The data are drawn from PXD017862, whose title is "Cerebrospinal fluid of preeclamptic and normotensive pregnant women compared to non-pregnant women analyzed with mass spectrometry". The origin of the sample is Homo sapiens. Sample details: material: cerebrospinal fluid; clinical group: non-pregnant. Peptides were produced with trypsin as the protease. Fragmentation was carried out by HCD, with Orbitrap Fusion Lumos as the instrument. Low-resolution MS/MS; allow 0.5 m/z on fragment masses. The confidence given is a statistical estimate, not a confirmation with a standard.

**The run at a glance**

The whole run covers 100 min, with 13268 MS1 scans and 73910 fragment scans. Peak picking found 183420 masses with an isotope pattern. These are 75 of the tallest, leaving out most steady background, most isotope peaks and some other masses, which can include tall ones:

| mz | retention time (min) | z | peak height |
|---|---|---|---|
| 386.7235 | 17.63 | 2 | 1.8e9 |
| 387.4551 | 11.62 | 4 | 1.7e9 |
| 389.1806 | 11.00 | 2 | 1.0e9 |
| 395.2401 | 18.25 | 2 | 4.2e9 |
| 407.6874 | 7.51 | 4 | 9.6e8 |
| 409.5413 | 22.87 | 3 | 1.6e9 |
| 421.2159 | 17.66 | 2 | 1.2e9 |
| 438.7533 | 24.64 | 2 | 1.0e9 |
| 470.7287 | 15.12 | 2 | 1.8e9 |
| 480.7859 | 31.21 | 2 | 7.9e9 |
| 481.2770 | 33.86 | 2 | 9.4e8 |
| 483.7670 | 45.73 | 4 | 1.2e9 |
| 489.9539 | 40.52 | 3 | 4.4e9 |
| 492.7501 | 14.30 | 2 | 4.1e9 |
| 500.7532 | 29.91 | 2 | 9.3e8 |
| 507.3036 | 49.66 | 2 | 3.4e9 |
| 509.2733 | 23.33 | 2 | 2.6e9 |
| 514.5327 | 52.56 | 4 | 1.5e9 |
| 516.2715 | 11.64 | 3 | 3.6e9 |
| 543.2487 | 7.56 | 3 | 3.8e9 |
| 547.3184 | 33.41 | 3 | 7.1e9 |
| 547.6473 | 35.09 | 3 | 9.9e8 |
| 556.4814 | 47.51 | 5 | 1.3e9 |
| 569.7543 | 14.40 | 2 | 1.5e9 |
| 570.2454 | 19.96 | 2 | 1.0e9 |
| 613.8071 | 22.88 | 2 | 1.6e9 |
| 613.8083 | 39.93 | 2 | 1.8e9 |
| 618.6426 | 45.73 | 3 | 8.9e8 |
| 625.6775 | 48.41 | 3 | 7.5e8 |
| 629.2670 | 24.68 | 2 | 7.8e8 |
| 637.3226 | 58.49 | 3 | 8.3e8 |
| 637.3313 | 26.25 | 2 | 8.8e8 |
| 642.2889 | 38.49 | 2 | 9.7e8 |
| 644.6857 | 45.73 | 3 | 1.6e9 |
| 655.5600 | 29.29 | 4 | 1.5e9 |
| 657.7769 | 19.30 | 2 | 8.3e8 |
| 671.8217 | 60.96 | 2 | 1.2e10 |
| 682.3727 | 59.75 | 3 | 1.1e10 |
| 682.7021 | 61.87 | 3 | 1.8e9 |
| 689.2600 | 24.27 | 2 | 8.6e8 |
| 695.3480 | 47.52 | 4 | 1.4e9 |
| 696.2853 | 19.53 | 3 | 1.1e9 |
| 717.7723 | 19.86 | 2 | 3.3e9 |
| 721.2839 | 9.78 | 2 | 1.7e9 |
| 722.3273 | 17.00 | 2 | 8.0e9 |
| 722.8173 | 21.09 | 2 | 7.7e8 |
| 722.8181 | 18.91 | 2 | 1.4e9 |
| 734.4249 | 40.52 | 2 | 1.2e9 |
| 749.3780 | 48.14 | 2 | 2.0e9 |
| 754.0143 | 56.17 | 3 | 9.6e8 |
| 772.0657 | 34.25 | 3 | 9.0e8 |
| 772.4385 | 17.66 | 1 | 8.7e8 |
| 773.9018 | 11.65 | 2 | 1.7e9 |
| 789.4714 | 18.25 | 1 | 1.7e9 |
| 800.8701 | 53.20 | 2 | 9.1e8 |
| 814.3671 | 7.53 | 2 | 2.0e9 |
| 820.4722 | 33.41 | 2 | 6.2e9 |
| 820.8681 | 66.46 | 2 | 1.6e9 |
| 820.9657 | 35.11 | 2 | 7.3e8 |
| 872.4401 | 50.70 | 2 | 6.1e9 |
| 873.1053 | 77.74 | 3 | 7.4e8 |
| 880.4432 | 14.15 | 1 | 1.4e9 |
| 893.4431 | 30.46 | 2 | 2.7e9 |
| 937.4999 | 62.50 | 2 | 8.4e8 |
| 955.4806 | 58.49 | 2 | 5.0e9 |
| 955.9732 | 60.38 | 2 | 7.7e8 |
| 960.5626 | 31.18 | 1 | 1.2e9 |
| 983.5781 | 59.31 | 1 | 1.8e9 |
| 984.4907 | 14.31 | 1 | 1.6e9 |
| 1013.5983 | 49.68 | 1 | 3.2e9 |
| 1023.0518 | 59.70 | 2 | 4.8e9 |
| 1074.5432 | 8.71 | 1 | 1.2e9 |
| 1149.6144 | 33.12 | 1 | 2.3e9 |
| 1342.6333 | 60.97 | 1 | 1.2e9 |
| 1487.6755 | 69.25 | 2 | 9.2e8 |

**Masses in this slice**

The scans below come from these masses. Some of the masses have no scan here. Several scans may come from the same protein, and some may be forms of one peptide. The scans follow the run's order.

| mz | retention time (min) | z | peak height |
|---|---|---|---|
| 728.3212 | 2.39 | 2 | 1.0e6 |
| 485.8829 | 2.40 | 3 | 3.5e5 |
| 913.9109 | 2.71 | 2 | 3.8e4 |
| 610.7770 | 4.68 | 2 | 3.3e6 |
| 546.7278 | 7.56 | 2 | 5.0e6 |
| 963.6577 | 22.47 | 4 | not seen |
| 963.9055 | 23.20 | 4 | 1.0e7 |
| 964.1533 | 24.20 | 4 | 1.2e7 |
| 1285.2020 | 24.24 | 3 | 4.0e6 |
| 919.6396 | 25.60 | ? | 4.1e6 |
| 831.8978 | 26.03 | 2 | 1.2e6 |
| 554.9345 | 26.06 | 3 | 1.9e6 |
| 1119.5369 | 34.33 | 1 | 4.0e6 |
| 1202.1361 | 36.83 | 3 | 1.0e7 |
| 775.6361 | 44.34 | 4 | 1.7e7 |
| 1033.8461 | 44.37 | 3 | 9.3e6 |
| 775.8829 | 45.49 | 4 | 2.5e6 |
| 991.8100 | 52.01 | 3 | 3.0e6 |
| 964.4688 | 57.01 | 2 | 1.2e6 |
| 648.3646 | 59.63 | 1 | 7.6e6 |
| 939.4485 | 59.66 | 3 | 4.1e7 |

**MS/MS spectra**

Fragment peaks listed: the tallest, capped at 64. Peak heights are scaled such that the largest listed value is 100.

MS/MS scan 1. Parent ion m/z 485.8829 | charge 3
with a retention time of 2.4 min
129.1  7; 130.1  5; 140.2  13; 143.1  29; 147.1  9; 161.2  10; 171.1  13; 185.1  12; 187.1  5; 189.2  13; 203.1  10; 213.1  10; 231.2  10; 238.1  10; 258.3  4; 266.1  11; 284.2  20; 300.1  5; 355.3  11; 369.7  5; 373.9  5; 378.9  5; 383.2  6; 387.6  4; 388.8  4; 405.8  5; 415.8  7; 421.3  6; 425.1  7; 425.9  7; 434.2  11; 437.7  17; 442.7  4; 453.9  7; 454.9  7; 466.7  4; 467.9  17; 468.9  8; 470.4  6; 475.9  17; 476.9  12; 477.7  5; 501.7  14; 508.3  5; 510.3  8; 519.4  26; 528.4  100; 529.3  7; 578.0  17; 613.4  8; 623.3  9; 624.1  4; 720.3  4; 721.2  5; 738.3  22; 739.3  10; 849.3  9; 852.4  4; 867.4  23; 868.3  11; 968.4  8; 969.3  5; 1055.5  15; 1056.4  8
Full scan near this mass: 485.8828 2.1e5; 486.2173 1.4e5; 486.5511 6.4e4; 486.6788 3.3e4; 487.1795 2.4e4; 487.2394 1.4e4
Potential peptides:
1) ETAVSTEDDSHHK, high, 99%
Source protein: SPARC-like protein 1 (SPARCL1, Q14515)
Assignments:
* 129.1 = y1-H2O
* 147.1 = y1
* 203.1 = a2
* 213.1 = b2-H2O
* 231.2 = b2
* 266.1 = y2-H2O
* 284.2 = y2
* 369.7 = y6++
* 383.2 = b4-H2O
* 421.3 = y3
* 434.2 = y7++
* 470.4 = b5-H2O
* 475.9 = y8-H2O++
* 508.3 = y4
* 519.4 = y9-H2O++
* 528.4 = y9++
* 578.0 = y10++ or b11-H2O++
* 613.4 = y11++
* 623.3 = y5
* 624.1 = y5 iso1
* 720.3 = y6-H2O
* 738.3 = y6
* 739.3 = y6 iso1
* 867.4 = y7
* 868.3 = y7 iso1
* 968.4 = y8
* 969.3 = y8 iso1
* 1055.5 = y9
* 1056.4 = y9 iso1

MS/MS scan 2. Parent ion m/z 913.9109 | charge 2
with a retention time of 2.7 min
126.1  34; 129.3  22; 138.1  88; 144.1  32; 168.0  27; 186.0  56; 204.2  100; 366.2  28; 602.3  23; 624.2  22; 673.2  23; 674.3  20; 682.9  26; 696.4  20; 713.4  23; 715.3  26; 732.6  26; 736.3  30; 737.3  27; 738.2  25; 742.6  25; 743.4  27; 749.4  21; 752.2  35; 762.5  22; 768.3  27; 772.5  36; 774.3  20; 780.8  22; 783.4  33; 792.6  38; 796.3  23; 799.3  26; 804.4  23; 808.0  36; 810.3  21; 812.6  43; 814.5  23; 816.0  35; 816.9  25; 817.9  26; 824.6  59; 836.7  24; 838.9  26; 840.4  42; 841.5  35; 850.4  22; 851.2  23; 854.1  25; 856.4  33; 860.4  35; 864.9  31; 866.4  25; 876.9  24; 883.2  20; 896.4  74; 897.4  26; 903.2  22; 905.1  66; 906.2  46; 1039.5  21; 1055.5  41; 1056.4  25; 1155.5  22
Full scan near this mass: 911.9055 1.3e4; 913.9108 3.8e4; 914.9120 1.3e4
Potential peptides:
1) NEKETAVSTEDDSHHK, low, 45%
Source protein: SPARC-like protein 1 (SPARCL1, Q14515), if the peptide is right
Assignments:
* 602.3 = b5
* 673.2 = b6
* 772.5 = b7 or b14++
* 792.6 = y14++
* 905.1 = precursor-H2O++
* 1055.5 = y9
* 1056.4 = y9 iso1

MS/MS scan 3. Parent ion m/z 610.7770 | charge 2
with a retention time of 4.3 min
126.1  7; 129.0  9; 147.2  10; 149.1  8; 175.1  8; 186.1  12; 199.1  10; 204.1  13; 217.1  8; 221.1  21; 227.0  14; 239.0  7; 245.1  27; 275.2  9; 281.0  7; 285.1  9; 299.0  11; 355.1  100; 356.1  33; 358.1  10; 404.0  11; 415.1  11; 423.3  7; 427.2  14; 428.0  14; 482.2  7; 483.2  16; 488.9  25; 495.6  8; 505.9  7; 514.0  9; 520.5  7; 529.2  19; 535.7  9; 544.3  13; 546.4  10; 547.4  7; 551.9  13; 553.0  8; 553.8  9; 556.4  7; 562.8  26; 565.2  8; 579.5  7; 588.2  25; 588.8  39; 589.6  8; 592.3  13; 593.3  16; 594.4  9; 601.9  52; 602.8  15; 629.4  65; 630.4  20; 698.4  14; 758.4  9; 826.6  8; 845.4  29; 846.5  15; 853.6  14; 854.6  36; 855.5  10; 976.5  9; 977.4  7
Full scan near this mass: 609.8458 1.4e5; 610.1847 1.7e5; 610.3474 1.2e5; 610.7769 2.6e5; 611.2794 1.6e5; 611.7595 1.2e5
Potential peptides:
1) EDMSEPQEKK, high, 99%
Source protein: SPARC-like protein 1 (SPARCL1, Q14515)
Assignments:
* 129.0 = y1-H2O
* 147.2 = y1
* 217.1 = a2
* 227.0 = b2-H2O
* 245.1 = b2
* 275.2 = y2
* 358.1 = b3-H2O
* 423.3 = y7++
* 488.9 = y8++
* 546.4 = y9++
* 592.3 = b5
* 601.9 = precursor-H2O++
* 629.4 = y5
* 630.4 = y5 iso1
* 758.4 = y6
* 845.4 = y7
* 846.5 = y7 iso1
* 976.5 = y8
* 977.4 = y8 iso1

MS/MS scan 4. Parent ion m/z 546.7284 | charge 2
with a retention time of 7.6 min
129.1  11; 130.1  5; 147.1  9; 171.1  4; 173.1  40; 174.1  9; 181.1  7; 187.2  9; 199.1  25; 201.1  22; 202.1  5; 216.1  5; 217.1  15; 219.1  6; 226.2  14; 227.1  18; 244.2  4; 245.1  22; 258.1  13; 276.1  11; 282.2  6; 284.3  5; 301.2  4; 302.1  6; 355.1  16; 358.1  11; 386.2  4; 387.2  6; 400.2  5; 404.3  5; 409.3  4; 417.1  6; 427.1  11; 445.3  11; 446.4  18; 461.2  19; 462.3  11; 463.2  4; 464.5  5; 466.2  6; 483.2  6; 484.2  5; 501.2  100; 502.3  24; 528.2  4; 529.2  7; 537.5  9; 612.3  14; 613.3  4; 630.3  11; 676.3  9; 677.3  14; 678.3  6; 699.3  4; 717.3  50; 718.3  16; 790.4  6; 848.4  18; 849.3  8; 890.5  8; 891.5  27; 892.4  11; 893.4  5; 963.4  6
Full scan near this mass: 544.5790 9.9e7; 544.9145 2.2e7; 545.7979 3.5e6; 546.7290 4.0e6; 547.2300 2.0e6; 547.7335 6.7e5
Compared with scan 3, this peptide measures about 128.10 Da lighter. The peaks in common include scan 3's b2 and y1. Moved by the same mass: scan 3's y5 to 501.2 (y4 here), y6 to 630.3 (y5 here), y7 to 717.3 (y6 here), y8 to 848.4 (y7 here).
Potential peptides:
1) EDMSEPQEK, high, 99%
Source protein: SPARC-like protein 1 (SPARCL1, Q14515)
Assignments:
* 129.1 = y1-H2O
* 147.1 = y1
* 217.1 = a2
* 227.1 = b2-H2O
* 245.1 = b2
* 258.1 = y2-H2O
* 276.1 = y2
* 358.1 = b3-H2O
* 386.2 = y3-H2O
* 387.2 = y3-NH3
* 404.3 = y3
* 483.2 = y4-H2O
* 501.2 = y4
* 502.3 = y4 iso1
* 612.3 = y5-H2O
* 630.3 = y5
* 699.3 = y6-H2O
* 717.3 = y6
* 718.3 = y6 iso1
* 848.4 = y7
* 849.3 = y7 iso1
* 963.4 = y8

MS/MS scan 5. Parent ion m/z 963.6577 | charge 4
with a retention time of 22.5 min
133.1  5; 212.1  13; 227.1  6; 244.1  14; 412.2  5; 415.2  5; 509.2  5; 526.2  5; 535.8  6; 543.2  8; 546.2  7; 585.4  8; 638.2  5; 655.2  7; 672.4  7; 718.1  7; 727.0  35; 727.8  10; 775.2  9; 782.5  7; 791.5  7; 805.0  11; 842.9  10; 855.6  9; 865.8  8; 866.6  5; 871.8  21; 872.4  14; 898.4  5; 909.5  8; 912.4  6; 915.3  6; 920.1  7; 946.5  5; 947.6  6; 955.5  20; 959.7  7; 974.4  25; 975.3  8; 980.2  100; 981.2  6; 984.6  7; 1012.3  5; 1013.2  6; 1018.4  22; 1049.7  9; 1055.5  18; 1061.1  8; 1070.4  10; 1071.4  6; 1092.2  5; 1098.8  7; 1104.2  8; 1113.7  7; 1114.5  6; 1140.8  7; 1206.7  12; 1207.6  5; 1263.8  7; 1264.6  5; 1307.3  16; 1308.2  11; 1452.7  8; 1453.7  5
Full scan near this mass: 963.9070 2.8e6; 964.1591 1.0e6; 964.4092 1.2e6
Potential peptides:
1) DQGNQEQDPNISNGEEEEEKEPGEVGTHNDNQER, high, 99%
Source protein: SPARC-like protein 1 (SPARCL1, Q14515)
Assignments:
* 227.1 = b2-NH3
* 244.1 = b2
* 526.2 = b5-NH3
* 535.8 = y9++
* 543.2 = b5
* 546.2 = y4
* 585.4 = y10++
* 655.2 = b6-NH3
* 672.4 = b6
* 727.0 = y13++
* 775.2 = y6
* 791.5 = y14++
* 805.0 = y21+++
* 842.9 = y22+++
* 855.6 = y15++
* 871.8 = y23+++
* 898.4 = b8-NH3
* 909.5 = y24+++
* 912.4 = y7
* 915.3 = b8
* 920.1 = y16++
* 980.2 = y26+++
* 984.6 = y17++
* 1012.3 = b9
* 1018.4 = y27+++
* 1070.4 = y9
* 1071.4 = y9 iso1
* 1113.7 = y19++
* 1206.7 = y21++
* 1263.8 = y22++
* 1307.3 = y23++
* 1452.7 = y13
* 1453.7 = y13 iso1

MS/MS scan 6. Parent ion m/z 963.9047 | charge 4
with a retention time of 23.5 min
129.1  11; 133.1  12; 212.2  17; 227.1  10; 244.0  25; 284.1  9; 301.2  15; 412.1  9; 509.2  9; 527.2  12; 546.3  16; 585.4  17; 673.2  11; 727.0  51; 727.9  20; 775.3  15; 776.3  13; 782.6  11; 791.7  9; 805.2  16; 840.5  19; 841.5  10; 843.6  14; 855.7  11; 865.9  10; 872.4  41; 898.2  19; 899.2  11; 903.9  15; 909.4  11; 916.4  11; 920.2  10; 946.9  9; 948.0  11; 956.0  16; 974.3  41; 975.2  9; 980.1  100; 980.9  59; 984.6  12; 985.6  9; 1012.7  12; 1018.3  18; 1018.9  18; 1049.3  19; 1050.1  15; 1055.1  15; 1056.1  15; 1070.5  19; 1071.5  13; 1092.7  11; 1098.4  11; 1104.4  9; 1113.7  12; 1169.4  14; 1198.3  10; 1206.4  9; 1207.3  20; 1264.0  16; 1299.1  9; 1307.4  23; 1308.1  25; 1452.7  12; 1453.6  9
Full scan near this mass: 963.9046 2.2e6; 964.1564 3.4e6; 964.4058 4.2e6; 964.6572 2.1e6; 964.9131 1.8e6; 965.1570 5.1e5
Compared with scan 5, this peptide measures about 0.99 Da heavier. Recurring here: that scan's y16++, y17++, y19++, y21++, y22++, y23++, y26+++ and y27+++.
Potential peptides:
1) DQGNQ(deam)EQDPNISNGEEEEEKEPGEVGTHNDNQER, low, 60%
2) DQGN(deam)QEQDPNISNGEEEEEKEPGEVGTHNDNQER, very low, 25%
3) DQGNQEQDPNISN(deam)GEEEEEKEPGEVGTHNDNQER, very low, 10%
Localization is not certain.
Source protein: SPARC-like protein 1 (SPARCL1, Q14515)
Assignments, taking the likeliest candidate:
* 227.1 = b2-NH3
* 244.0 = b2
* 284.1 = b3-NH3
* 301.2 = b3
* 527.2 = b5-NH3
* 546.3 = y4
* 585.4 = y10++
* 673.2 = b6
* 727.0 = y13++
* 775.3 = y6
* 855.7 = y15++
* 916.4 = b8
* 920.2 = y16++
* 980.1 = y26+++
* 984.6 = y17++
* 1018.3 = y27+++
* 1049.3 = y18++
* 1070.5 = y9
* 1071.5 = y9 iso1
* 1113.7 = y19++
* 1206.4 = y21++
* 1264.0 = y22++
* 1307.4 = y23++
* 1452.7 = y13
* 1453.6 = y13 iso1

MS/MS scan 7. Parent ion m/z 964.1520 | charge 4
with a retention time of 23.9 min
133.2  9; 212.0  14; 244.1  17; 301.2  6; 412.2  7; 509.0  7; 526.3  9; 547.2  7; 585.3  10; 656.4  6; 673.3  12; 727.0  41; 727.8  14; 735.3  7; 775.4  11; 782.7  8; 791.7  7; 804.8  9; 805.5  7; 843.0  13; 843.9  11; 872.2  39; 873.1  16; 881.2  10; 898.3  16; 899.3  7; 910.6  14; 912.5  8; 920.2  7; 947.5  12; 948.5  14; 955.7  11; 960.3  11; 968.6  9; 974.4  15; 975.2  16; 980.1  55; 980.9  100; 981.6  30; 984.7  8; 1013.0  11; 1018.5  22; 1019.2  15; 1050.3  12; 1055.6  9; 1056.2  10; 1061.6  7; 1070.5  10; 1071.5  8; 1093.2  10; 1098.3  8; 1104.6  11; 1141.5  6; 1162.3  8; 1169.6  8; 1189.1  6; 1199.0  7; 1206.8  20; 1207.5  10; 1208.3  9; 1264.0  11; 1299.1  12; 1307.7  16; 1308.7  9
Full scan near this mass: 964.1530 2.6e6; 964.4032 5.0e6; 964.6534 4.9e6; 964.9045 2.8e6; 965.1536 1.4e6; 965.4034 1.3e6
Potential peptides:
1) DQGN(deam)QEQDPNISN(deam)GEEEEEKEPGEVGTHNDNQER, low, 40%
2) DQGNQ(deam)EQDPNISN(deam)GEEEEEKEPGEVGTHNDNQER, low, 40%
3) DQGNQEQ(deam)DPNISN(deam)GEEEEEKEPGEVGTHNDNQER, very low, 5%
Localization is not certain.
Source protein: SPARC-like protein 1 (SPARCL1, Q14515)
Assignments, taking the likeliest candidate:
* 244.1 = b2
* 301.2 = b3
* 526.3 = b5-H2O
* 585.3 = y10++
* 656.4 = b6-NH3
* 673.3 = b6
* 727.0 = y13++
* 775.4 = y6
* 791.7 = y14++
* 804.8 = y21+++
* 872.2 = y23+++
* 898.3 = b8-H2O
* 912.5 = y7
* 920.2 = y16++
* 980.1 = y26+++
* 984.7 = y17++
* 1018.5 = y27+++
* 1070.5 = y9
* 1071.5 = y9 iso1
* 1104.6 = y19-H2O++ or y29+++
* 1169.6 = y10
* 1206.8 = y21++
* 1264.0 = y22++
* 1307.7 = y23++

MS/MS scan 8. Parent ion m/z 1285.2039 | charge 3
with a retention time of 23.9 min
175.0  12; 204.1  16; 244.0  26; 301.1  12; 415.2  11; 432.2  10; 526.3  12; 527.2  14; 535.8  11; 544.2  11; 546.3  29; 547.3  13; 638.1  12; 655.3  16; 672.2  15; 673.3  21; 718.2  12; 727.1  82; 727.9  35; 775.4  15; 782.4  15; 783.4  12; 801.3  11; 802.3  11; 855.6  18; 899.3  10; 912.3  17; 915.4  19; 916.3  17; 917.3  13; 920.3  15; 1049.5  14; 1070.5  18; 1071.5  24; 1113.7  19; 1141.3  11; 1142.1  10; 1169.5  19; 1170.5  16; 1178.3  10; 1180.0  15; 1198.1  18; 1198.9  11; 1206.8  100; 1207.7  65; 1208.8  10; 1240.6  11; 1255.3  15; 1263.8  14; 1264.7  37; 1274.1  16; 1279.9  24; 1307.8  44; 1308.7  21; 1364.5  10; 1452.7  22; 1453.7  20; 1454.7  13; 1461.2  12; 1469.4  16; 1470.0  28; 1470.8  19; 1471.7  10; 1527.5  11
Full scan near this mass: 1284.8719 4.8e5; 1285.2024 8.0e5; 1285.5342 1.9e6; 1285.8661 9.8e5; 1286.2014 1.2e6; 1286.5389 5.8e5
Against scan 5, this peptide measures about 1.99 Da heavier. Shared peaks include scan 5's y7, y9, y9++, y13, y13++, y15++, y19++ and y21++.
Potential peptides:
1) DQGNQ(deam)EQDPNISN(deam)GEEEEEKEPGEVGTHNDNQER, fairly high, 85%
2) DQGNQ(deam)EQDPNISNGEEEEEKEPGEVGTHNDNQER at M+1, very low, 10%
3) DQGN(deam)QEQDPNISN(deam)GEEEEEKEPGEVGTHNDNQER, very low, 5%
Source protein: SPARC-like protein 1 (SPARCL1, Q14515)
Assignments, taking the likeliest candidate:
* 175.0 = y1
* 244.0 = b2
* 301.1 = b3
* 415.2 = b4
* 432.2 = y3
* 527.2 = b5-NH3
* 535.8 = y9++
* 544.2 = b5
* 546.3 = y4
* 547.3 = y4 iso1
* 655.3 = b6-H2O
* 673.3 = b6
* 727.1 = y13++
* 775.4 = y6
* 801.3 = b7
* 855.6 = y15++
* 899.3 = b8-NH3
* 912.3 = y7
* 1049.5 = y18++
* 1070.5 = y9
* 1113.7 = y19++
* 1169.5 = y10
* 1170.5 = y10 iso1
* 1178.3 = y20++ or b32-H2O+++
* 1206.8 = y21++
* 1240.6 = b11
* 1307.8 = y23++
* 1364.5 = y24++
* 1452.7 = y13
* 1453.7 = y13 iso1
* 1470.0 = y26++
* 1527.5 = y27++

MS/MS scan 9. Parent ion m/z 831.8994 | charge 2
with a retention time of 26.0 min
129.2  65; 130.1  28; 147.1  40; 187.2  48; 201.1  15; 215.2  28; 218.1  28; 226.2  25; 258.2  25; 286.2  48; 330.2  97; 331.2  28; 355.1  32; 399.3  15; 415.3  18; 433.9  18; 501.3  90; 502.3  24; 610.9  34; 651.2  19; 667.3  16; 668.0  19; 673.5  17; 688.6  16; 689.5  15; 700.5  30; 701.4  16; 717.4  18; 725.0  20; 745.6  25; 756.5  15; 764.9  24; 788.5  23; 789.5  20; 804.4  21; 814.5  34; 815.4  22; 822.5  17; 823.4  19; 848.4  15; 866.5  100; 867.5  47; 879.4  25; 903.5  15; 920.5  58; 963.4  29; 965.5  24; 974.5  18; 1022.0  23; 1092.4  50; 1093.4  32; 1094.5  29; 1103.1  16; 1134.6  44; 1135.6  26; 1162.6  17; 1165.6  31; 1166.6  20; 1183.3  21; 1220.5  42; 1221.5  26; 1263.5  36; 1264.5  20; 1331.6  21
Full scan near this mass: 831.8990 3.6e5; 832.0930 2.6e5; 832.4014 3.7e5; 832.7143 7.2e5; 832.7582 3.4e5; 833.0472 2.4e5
Compared with scan 4, the neutral mass is about 570.34 Da heavier. The peaks in common include that scan's y1, y4, y6, y7 and y8.
Potential peptides:
1) TLDIKEDMSEPQEK, high, 99%
Source protein: SPARC-like protein 1 (SPARCL1, Q14515)
Assignments:
* 129.2 = y1-H2O
* 147.1 = y1
* 187.2 = a2
* 215.2 = b2
* 258.2 = y2-H2O
* 330.2 = b3
* 415.3 = a4
* 501.3 = y4
* 502.3 = y4 iso1
* 610.9 = y10++
* 667.3 = y11++
* 700.5 = b6
* 701.4 = b6 iso1
* 717.4 = y6
* 725.0 = y12++
* 848.4 = y7
* 963.4 = y8
* 1092.4 = y9
* 1093.4 = y9 iso1
* 1162.6 = b10
* 1220.5 = y10
* 1221.5 = y10 iso1

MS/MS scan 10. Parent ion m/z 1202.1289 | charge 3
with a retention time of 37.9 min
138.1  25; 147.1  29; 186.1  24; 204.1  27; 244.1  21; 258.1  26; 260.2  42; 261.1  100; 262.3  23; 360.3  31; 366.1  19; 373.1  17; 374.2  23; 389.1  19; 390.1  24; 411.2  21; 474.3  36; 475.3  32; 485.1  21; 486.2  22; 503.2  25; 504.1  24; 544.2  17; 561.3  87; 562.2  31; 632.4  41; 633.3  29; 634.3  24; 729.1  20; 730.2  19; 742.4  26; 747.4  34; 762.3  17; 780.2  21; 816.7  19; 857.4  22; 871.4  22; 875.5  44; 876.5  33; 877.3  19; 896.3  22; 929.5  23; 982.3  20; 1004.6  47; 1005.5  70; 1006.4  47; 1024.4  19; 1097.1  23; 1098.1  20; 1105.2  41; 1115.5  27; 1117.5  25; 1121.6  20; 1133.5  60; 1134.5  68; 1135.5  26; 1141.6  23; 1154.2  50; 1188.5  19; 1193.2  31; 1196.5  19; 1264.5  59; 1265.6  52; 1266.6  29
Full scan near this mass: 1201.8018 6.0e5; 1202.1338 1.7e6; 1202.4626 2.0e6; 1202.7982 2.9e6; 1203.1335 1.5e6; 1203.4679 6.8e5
Potential peptides:
1) MQEDEFDQ(deam)GNQEQEDNSNAEMEEEN(deam)ASNVNK, very low, 20%
2) MQEDEFDQGNQ(deam)EQEDNSNAEMEEEN(deam)ASNVNK, very low, 5%
3) MQEDEFDQ(deam)GN(deam)QEQEDNSNAEMEEENASNVNK, very low, 5%
4) MQEDEFDQGNQEQ(deam)EDNSNAEMEEEN(deam)ASNVNK, very low, 5%
Localization is not certain.
Source protein: SPARC-like protein 1 (SPARCL1, Q14515), if the peptide is right
Assignments, taking the likeliest candidate:
* 147.1 = y1
* 260.2 = b2
* 261.1 = y2
* 360.3 = y3
* 389.1 = b3
* 474.3 = y4
* 486.2 = b4-H2O
* 561.3 = y5
* 562.2 = y5 iso1
* 632.4 = y6
* 747.4 = y7
* 762.3 = b6-H2O
* 780.2 = b6
* 876.5 = y8
* 1005.5 = y9
* 1006.4 = y9 iso1
* 1024.4 = b8
* 1097.1 = b19-H2O++
* 1117.5 = y10-NH3
* 1134.5 = y10
* 1135.5 = y10 iso1
* 1141.6 = y20++
* 1265.6 = y11
* 1266.6 = y11 iso1

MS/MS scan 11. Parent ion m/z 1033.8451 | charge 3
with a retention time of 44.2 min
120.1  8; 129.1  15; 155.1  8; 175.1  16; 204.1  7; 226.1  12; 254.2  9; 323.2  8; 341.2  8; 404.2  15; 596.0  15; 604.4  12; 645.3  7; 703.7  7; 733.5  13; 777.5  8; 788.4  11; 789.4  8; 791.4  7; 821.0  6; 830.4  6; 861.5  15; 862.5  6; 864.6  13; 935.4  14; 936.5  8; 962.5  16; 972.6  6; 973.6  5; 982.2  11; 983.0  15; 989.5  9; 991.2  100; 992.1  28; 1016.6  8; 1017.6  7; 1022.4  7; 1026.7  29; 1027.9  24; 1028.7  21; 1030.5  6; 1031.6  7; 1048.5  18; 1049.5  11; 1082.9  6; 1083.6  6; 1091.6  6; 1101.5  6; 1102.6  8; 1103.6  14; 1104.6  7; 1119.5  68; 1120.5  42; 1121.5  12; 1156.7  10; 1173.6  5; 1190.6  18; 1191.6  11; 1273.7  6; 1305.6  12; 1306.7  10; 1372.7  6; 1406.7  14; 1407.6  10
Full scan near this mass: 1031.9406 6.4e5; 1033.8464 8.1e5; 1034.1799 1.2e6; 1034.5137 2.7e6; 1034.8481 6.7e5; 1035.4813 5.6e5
Potential peptides:
1) KLSENTDFLAPGVSSFTDSNQQESITKR, high, 99%
Source protein: SPARC-like protein 1 (SPARCL1, Q14515)
Assignments:
* 120.1 = imm(F)
* 175.1 = y1
* 404.2 = y3
* 596.0 = y10++
* 604.4 = y5
* 645.3 = a6
* 733.5 = y6
* 777.5 = y13++
* 788.4 = b7
* 821.0 = y14++
* 861.5 = y7
* 862.5 = y7 iso1
* 864.6 = y15++
* 935.4 = b8
* 936.5 = b8 iso1
* 989.5 = y8
* 991.2 = y18++
* 1026.7 = y19++
* 1030.5 = b9-H2O
* 1031.6 = b9-NH3
* 1048.5 = b9
* 1049.5 = b9 iso1
* 1082.9 = y20++
* 1091.6 = a10
* 1101.5 = b10-H2O
* 1102.6 = b10-NH3
* 1103.6 = y9
* 1104.6 = y9 iso1
* 1119.5 = b10
* 1120.5 = b10 iso1
* 1156.7 = y21++
* 1173.6 = y10-NH3
* 1190.6 = y10
* 1191.6 = y10 iso1
* 1273.7 = b12
* 1305.6 = y11
* 1306.7 = y11 iso1
* 1372.7 = b13
* 1406.7 = y12
* 1407.6 = y12 iso1

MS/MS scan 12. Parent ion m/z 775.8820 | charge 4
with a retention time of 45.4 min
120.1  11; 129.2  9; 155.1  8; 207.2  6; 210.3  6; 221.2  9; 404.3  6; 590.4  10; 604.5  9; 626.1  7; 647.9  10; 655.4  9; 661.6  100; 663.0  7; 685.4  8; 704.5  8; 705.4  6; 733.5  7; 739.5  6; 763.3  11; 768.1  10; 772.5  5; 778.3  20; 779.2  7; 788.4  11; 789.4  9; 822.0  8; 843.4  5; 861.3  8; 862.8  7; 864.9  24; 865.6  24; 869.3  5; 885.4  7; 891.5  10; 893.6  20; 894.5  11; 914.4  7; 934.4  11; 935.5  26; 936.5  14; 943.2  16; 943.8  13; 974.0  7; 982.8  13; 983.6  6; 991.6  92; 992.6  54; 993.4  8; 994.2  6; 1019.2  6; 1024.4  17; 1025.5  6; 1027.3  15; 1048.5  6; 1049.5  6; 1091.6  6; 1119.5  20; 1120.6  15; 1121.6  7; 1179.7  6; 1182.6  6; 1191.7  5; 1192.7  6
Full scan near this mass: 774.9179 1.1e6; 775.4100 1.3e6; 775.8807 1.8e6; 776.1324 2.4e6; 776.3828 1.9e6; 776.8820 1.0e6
Relative to scan 11, the neutral mass is about 0.99 Da heavier. Recurring here: scan 11's b8, b9, b10, y3, y5, y6, y15++ and y18++.
Potential peptides:
1) KLSENTDFLAPGVSSFTDSNQ(deam)QESITKR, low, 60%
2) KLSENTDFLAPGVSSFTDSN(deam)QQESITKR, very low, 25%
3) KLSENTDFLAPGVSSFTDSNQQ(deam)ESITKR, very low, 15%
Localization is not certain.
Source protein: SPARC-like protein 1 (SPARCL1, Q14515)
Assignments, taking the likeliest candidate:
* 120.1 = imm(F)
* 404.3 = y3
* 604.5 = y5
* 655.4 = b6-H2O
* 661.6 = y18+++
* 704.5 = y12++
* 733.5 = y6
* 778.3 = y13++
* 788.4 = b7
* 843.4 = y7-H2O
* 864.9 = y15++
* 914.4 = y16++
* 935.5 = b8
* 936.5 = b8 iso1
* 943.2 = y17++
* 991.6 = y18++
* 1027.3 = y19++
* 1048.5 = b9
* 1091.6 = a10
* 1119.5 = b10
* 1191.7 = y10

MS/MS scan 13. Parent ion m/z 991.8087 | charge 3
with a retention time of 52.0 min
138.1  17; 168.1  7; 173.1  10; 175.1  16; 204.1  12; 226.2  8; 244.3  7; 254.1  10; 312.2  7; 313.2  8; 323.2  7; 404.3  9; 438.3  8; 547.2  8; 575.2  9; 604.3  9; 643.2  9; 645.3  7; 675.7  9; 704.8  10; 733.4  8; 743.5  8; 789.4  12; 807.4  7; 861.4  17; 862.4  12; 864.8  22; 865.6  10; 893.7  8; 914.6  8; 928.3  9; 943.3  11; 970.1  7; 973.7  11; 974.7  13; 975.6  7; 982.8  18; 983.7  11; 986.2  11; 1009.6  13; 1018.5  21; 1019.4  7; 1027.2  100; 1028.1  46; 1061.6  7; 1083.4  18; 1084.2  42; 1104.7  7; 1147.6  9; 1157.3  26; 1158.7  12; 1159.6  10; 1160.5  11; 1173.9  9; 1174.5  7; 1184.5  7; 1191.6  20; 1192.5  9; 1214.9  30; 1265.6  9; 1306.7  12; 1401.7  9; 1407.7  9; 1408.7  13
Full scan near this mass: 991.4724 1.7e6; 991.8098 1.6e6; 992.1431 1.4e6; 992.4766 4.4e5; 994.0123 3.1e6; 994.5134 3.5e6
Potential peptides:
1) LSENTDFLAPGVSSFTDSN(deam)QQESITKR at M+1, fairly high, 85%
Source protein: SPARC-like protein 1 (SPARCL1, Q14515)
Assignments:
* 173.1 = a2
* 175.1 = y1
* 312.2 = b3-H2O
* 404.3 = y3
* 604.3 = y5
* 643.2 = b6-NH3
* 733.4 = y6
* 789.4 = b7-H2O
* 807.4 = b7
* 861.4 = y7
* 862.4 = y7 iso1
* 864.8 = y15++
* 914.6 = y16++
* 943.3 = y17++
* 1027.2 = y19++
* 1083.4 = y20++
* 1104.7 = y9
* 1157.3 = y21++
* 1174.5 = y10-NH3
* 1191.6 = y10
* 1192.5 = y10 iso1
* 1214.9 = y22++
* 1265.6 = y23++
* 1306.7 = y11
* 1407.7 = y12

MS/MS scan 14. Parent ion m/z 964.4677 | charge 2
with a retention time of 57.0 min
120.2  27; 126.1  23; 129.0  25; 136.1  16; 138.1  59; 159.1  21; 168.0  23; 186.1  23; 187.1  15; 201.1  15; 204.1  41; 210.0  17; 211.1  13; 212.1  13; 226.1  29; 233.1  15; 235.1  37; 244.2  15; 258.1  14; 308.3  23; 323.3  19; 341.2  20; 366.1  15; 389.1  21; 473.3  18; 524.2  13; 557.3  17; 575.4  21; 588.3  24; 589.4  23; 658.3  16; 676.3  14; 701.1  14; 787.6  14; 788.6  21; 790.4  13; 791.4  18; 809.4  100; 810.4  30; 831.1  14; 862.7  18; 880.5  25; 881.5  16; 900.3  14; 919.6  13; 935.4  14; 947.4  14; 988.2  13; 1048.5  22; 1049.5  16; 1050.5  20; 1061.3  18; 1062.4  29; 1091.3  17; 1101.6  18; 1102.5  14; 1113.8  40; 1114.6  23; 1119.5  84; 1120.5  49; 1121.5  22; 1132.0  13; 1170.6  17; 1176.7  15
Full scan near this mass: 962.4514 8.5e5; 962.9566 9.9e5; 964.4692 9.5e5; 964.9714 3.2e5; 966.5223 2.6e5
Compared with scan 11, this peptide measures about 1171.59 Da lighter. Recurring here: that scan's b8, b9 and b10. Shifted by that mass: that scan's y12 to 235.1 (y2 here).
Potential peptides:
1) KLSENTDFLAPGVSSFTD, fairly high, 90%
Source protein: SPARC-like protein 1 (SPARCL1, Q14515)
Assignments:
* 120.2 = imm(F)
* 235.1 = y2
* 791.4 = y8-H2O
* 809.4 = y8
* 810.4 = y8 iso1
* 880.5 = y9
* 881.5 = y9 iso1
* 935.4 = b8
* 1048.5 = b9
* 1049.5 = b9 iso1
* 1101.6 = b10-H2O
* 1119.5 = b10
* 1120.5 = b10 iso1

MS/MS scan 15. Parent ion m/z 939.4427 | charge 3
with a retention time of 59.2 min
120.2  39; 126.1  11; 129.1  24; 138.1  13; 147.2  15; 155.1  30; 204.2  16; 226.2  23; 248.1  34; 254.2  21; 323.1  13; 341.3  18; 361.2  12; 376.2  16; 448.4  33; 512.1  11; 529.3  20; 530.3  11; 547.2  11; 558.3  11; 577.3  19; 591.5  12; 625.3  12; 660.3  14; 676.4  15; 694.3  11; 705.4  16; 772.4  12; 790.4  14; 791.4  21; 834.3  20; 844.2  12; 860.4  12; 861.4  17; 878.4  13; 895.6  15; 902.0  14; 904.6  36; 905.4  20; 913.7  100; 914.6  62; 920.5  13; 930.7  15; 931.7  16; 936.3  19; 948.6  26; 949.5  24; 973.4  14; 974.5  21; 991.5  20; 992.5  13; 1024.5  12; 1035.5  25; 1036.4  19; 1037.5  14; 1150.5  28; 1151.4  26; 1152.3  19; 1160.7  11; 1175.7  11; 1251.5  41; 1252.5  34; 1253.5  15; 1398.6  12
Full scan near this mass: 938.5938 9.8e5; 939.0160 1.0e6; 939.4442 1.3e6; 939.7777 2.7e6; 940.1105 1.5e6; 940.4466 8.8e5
Potential peptides:
1) LSENTDFLAPGVSSFTDSNQ(deam)QESITK, fairly high, 85%
2) LSENTDFLAPGVSSFTDSN(deam)QQESITK, very low, 10%
3) LSENTDFLAPGVSSFTDSNQQ(deam)ESITK, very low, 5%
Localization is not certain.
Source protein: SPARC-like protein 1 (SPARCL1, Q14515)
Assignments, taking the likeliest candidate:
* 120.2 = imm(F)
* 129.1 = y1-H2O
* 147.2 = y1
* 248.1 = y2
* 361.2 = y3
* 448.4 = y4
* 577.3 = y5
* 660.3 = b6
* 705.4 = y6
* 790.4 = b7-NH3
* 834.3 = y7 or b16++
* 904.6 = y17-H2O++
* 913.7 = y17++
* 920.5 = b8
* 948.6 = y8
* 973.4 = b9-H2O
* 974.5 = b9-NH3
* 991.5 = b9
* 992.5 = b9 iso1
* 1035.5 = y9
* 1036.4 = y9 iso1
* 1150.5 = y10
* 1251.5 = y11
* 1252.5 = y11 iso1
* 1398.6 = y12

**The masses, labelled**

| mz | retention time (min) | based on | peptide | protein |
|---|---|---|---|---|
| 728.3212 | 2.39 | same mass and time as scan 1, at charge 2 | ETAVSTEDDSHHK | SPARCL1 |
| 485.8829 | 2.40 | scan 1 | ETAVSTEDDSHHK | SPARCL1 |
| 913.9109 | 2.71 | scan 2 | NEKETAVSTEDDSHHK (only a guess) | SPARCL1, if the peptide is right |
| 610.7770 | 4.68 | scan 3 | EDMSEPQEKK | SPARCL1 |
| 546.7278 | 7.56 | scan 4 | EDMSEPQEK | SPARCL1 |
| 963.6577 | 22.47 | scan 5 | DQGNQEQDPNISNGEEEEEKEPGEVGTHNDNQER | SPARCL1 |
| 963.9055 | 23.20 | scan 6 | DQGNQ(deam)EQDPNISNGEEEEEKEPGEVGTHNDNQER (site uncertain) | SPARCL1 |
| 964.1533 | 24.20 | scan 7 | DQGN(deam)QEQDPNISN(deam)GEEEEEKEPGEVGTHNDNQER (site uncertain) | SPARCL1 |
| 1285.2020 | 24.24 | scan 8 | DQGNQ(deam)EQDPNISN(deam)GEEEEEKEPGEVGTHNDNQER (modification uncertain) | SPARCL1 |
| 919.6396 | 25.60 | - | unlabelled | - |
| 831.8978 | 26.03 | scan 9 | TLDIKEDMSEPQEK | SPARCL1 |
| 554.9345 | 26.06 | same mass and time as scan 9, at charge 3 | TLDIKEDMSEPQEK | SPARCL1 |
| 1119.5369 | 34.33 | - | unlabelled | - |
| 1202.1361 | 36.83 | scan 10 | MQEDEFDQ(deam)GNQEQEDNSNAEMEEEN(deam)ASNVNK (only a guess) | SPARCL1, if the peptide is right |
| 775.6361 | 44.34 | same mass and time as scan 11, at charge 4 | KLSENTDFLAPGVSSFTDSNQQESITKR | SPARCL1 |
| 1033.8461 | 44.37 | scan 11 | KLSENTDFLAPGVSSFTDSNQQESITKR | SPARCL1 |
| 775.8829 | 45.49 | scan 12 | KLSENTDFLAPGVSSFTDSNQ(deam)QESITKR (site uncertain) | SPARCL1 |
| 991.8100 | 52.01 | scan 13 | LSENTDFLAPGVSSFTDSN(deam)QQESITKR at M+1 | SPARCL1 |
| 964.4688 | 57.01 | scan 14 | KLSENTDFLAPGVSSFTD | SPARCL1 |
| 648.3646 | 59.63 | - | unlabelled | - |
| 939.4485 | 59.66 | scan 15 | LSENTDFLAPGVSSFTDSNQ(deam)QESITK (site uncertain) | SPARCL1 |

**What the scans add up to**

- Scans 1, 3, 4, 5, 6, 7, 8, 9, 11, 12, 13, 14 and 15: 9 peptides of SPARC-like protein 1 (SPARCL1, Q14515). These scans cover residues 55-67, 119-160 and 187-220 of its 664 residues. Scans 2 and 10 may belong here too.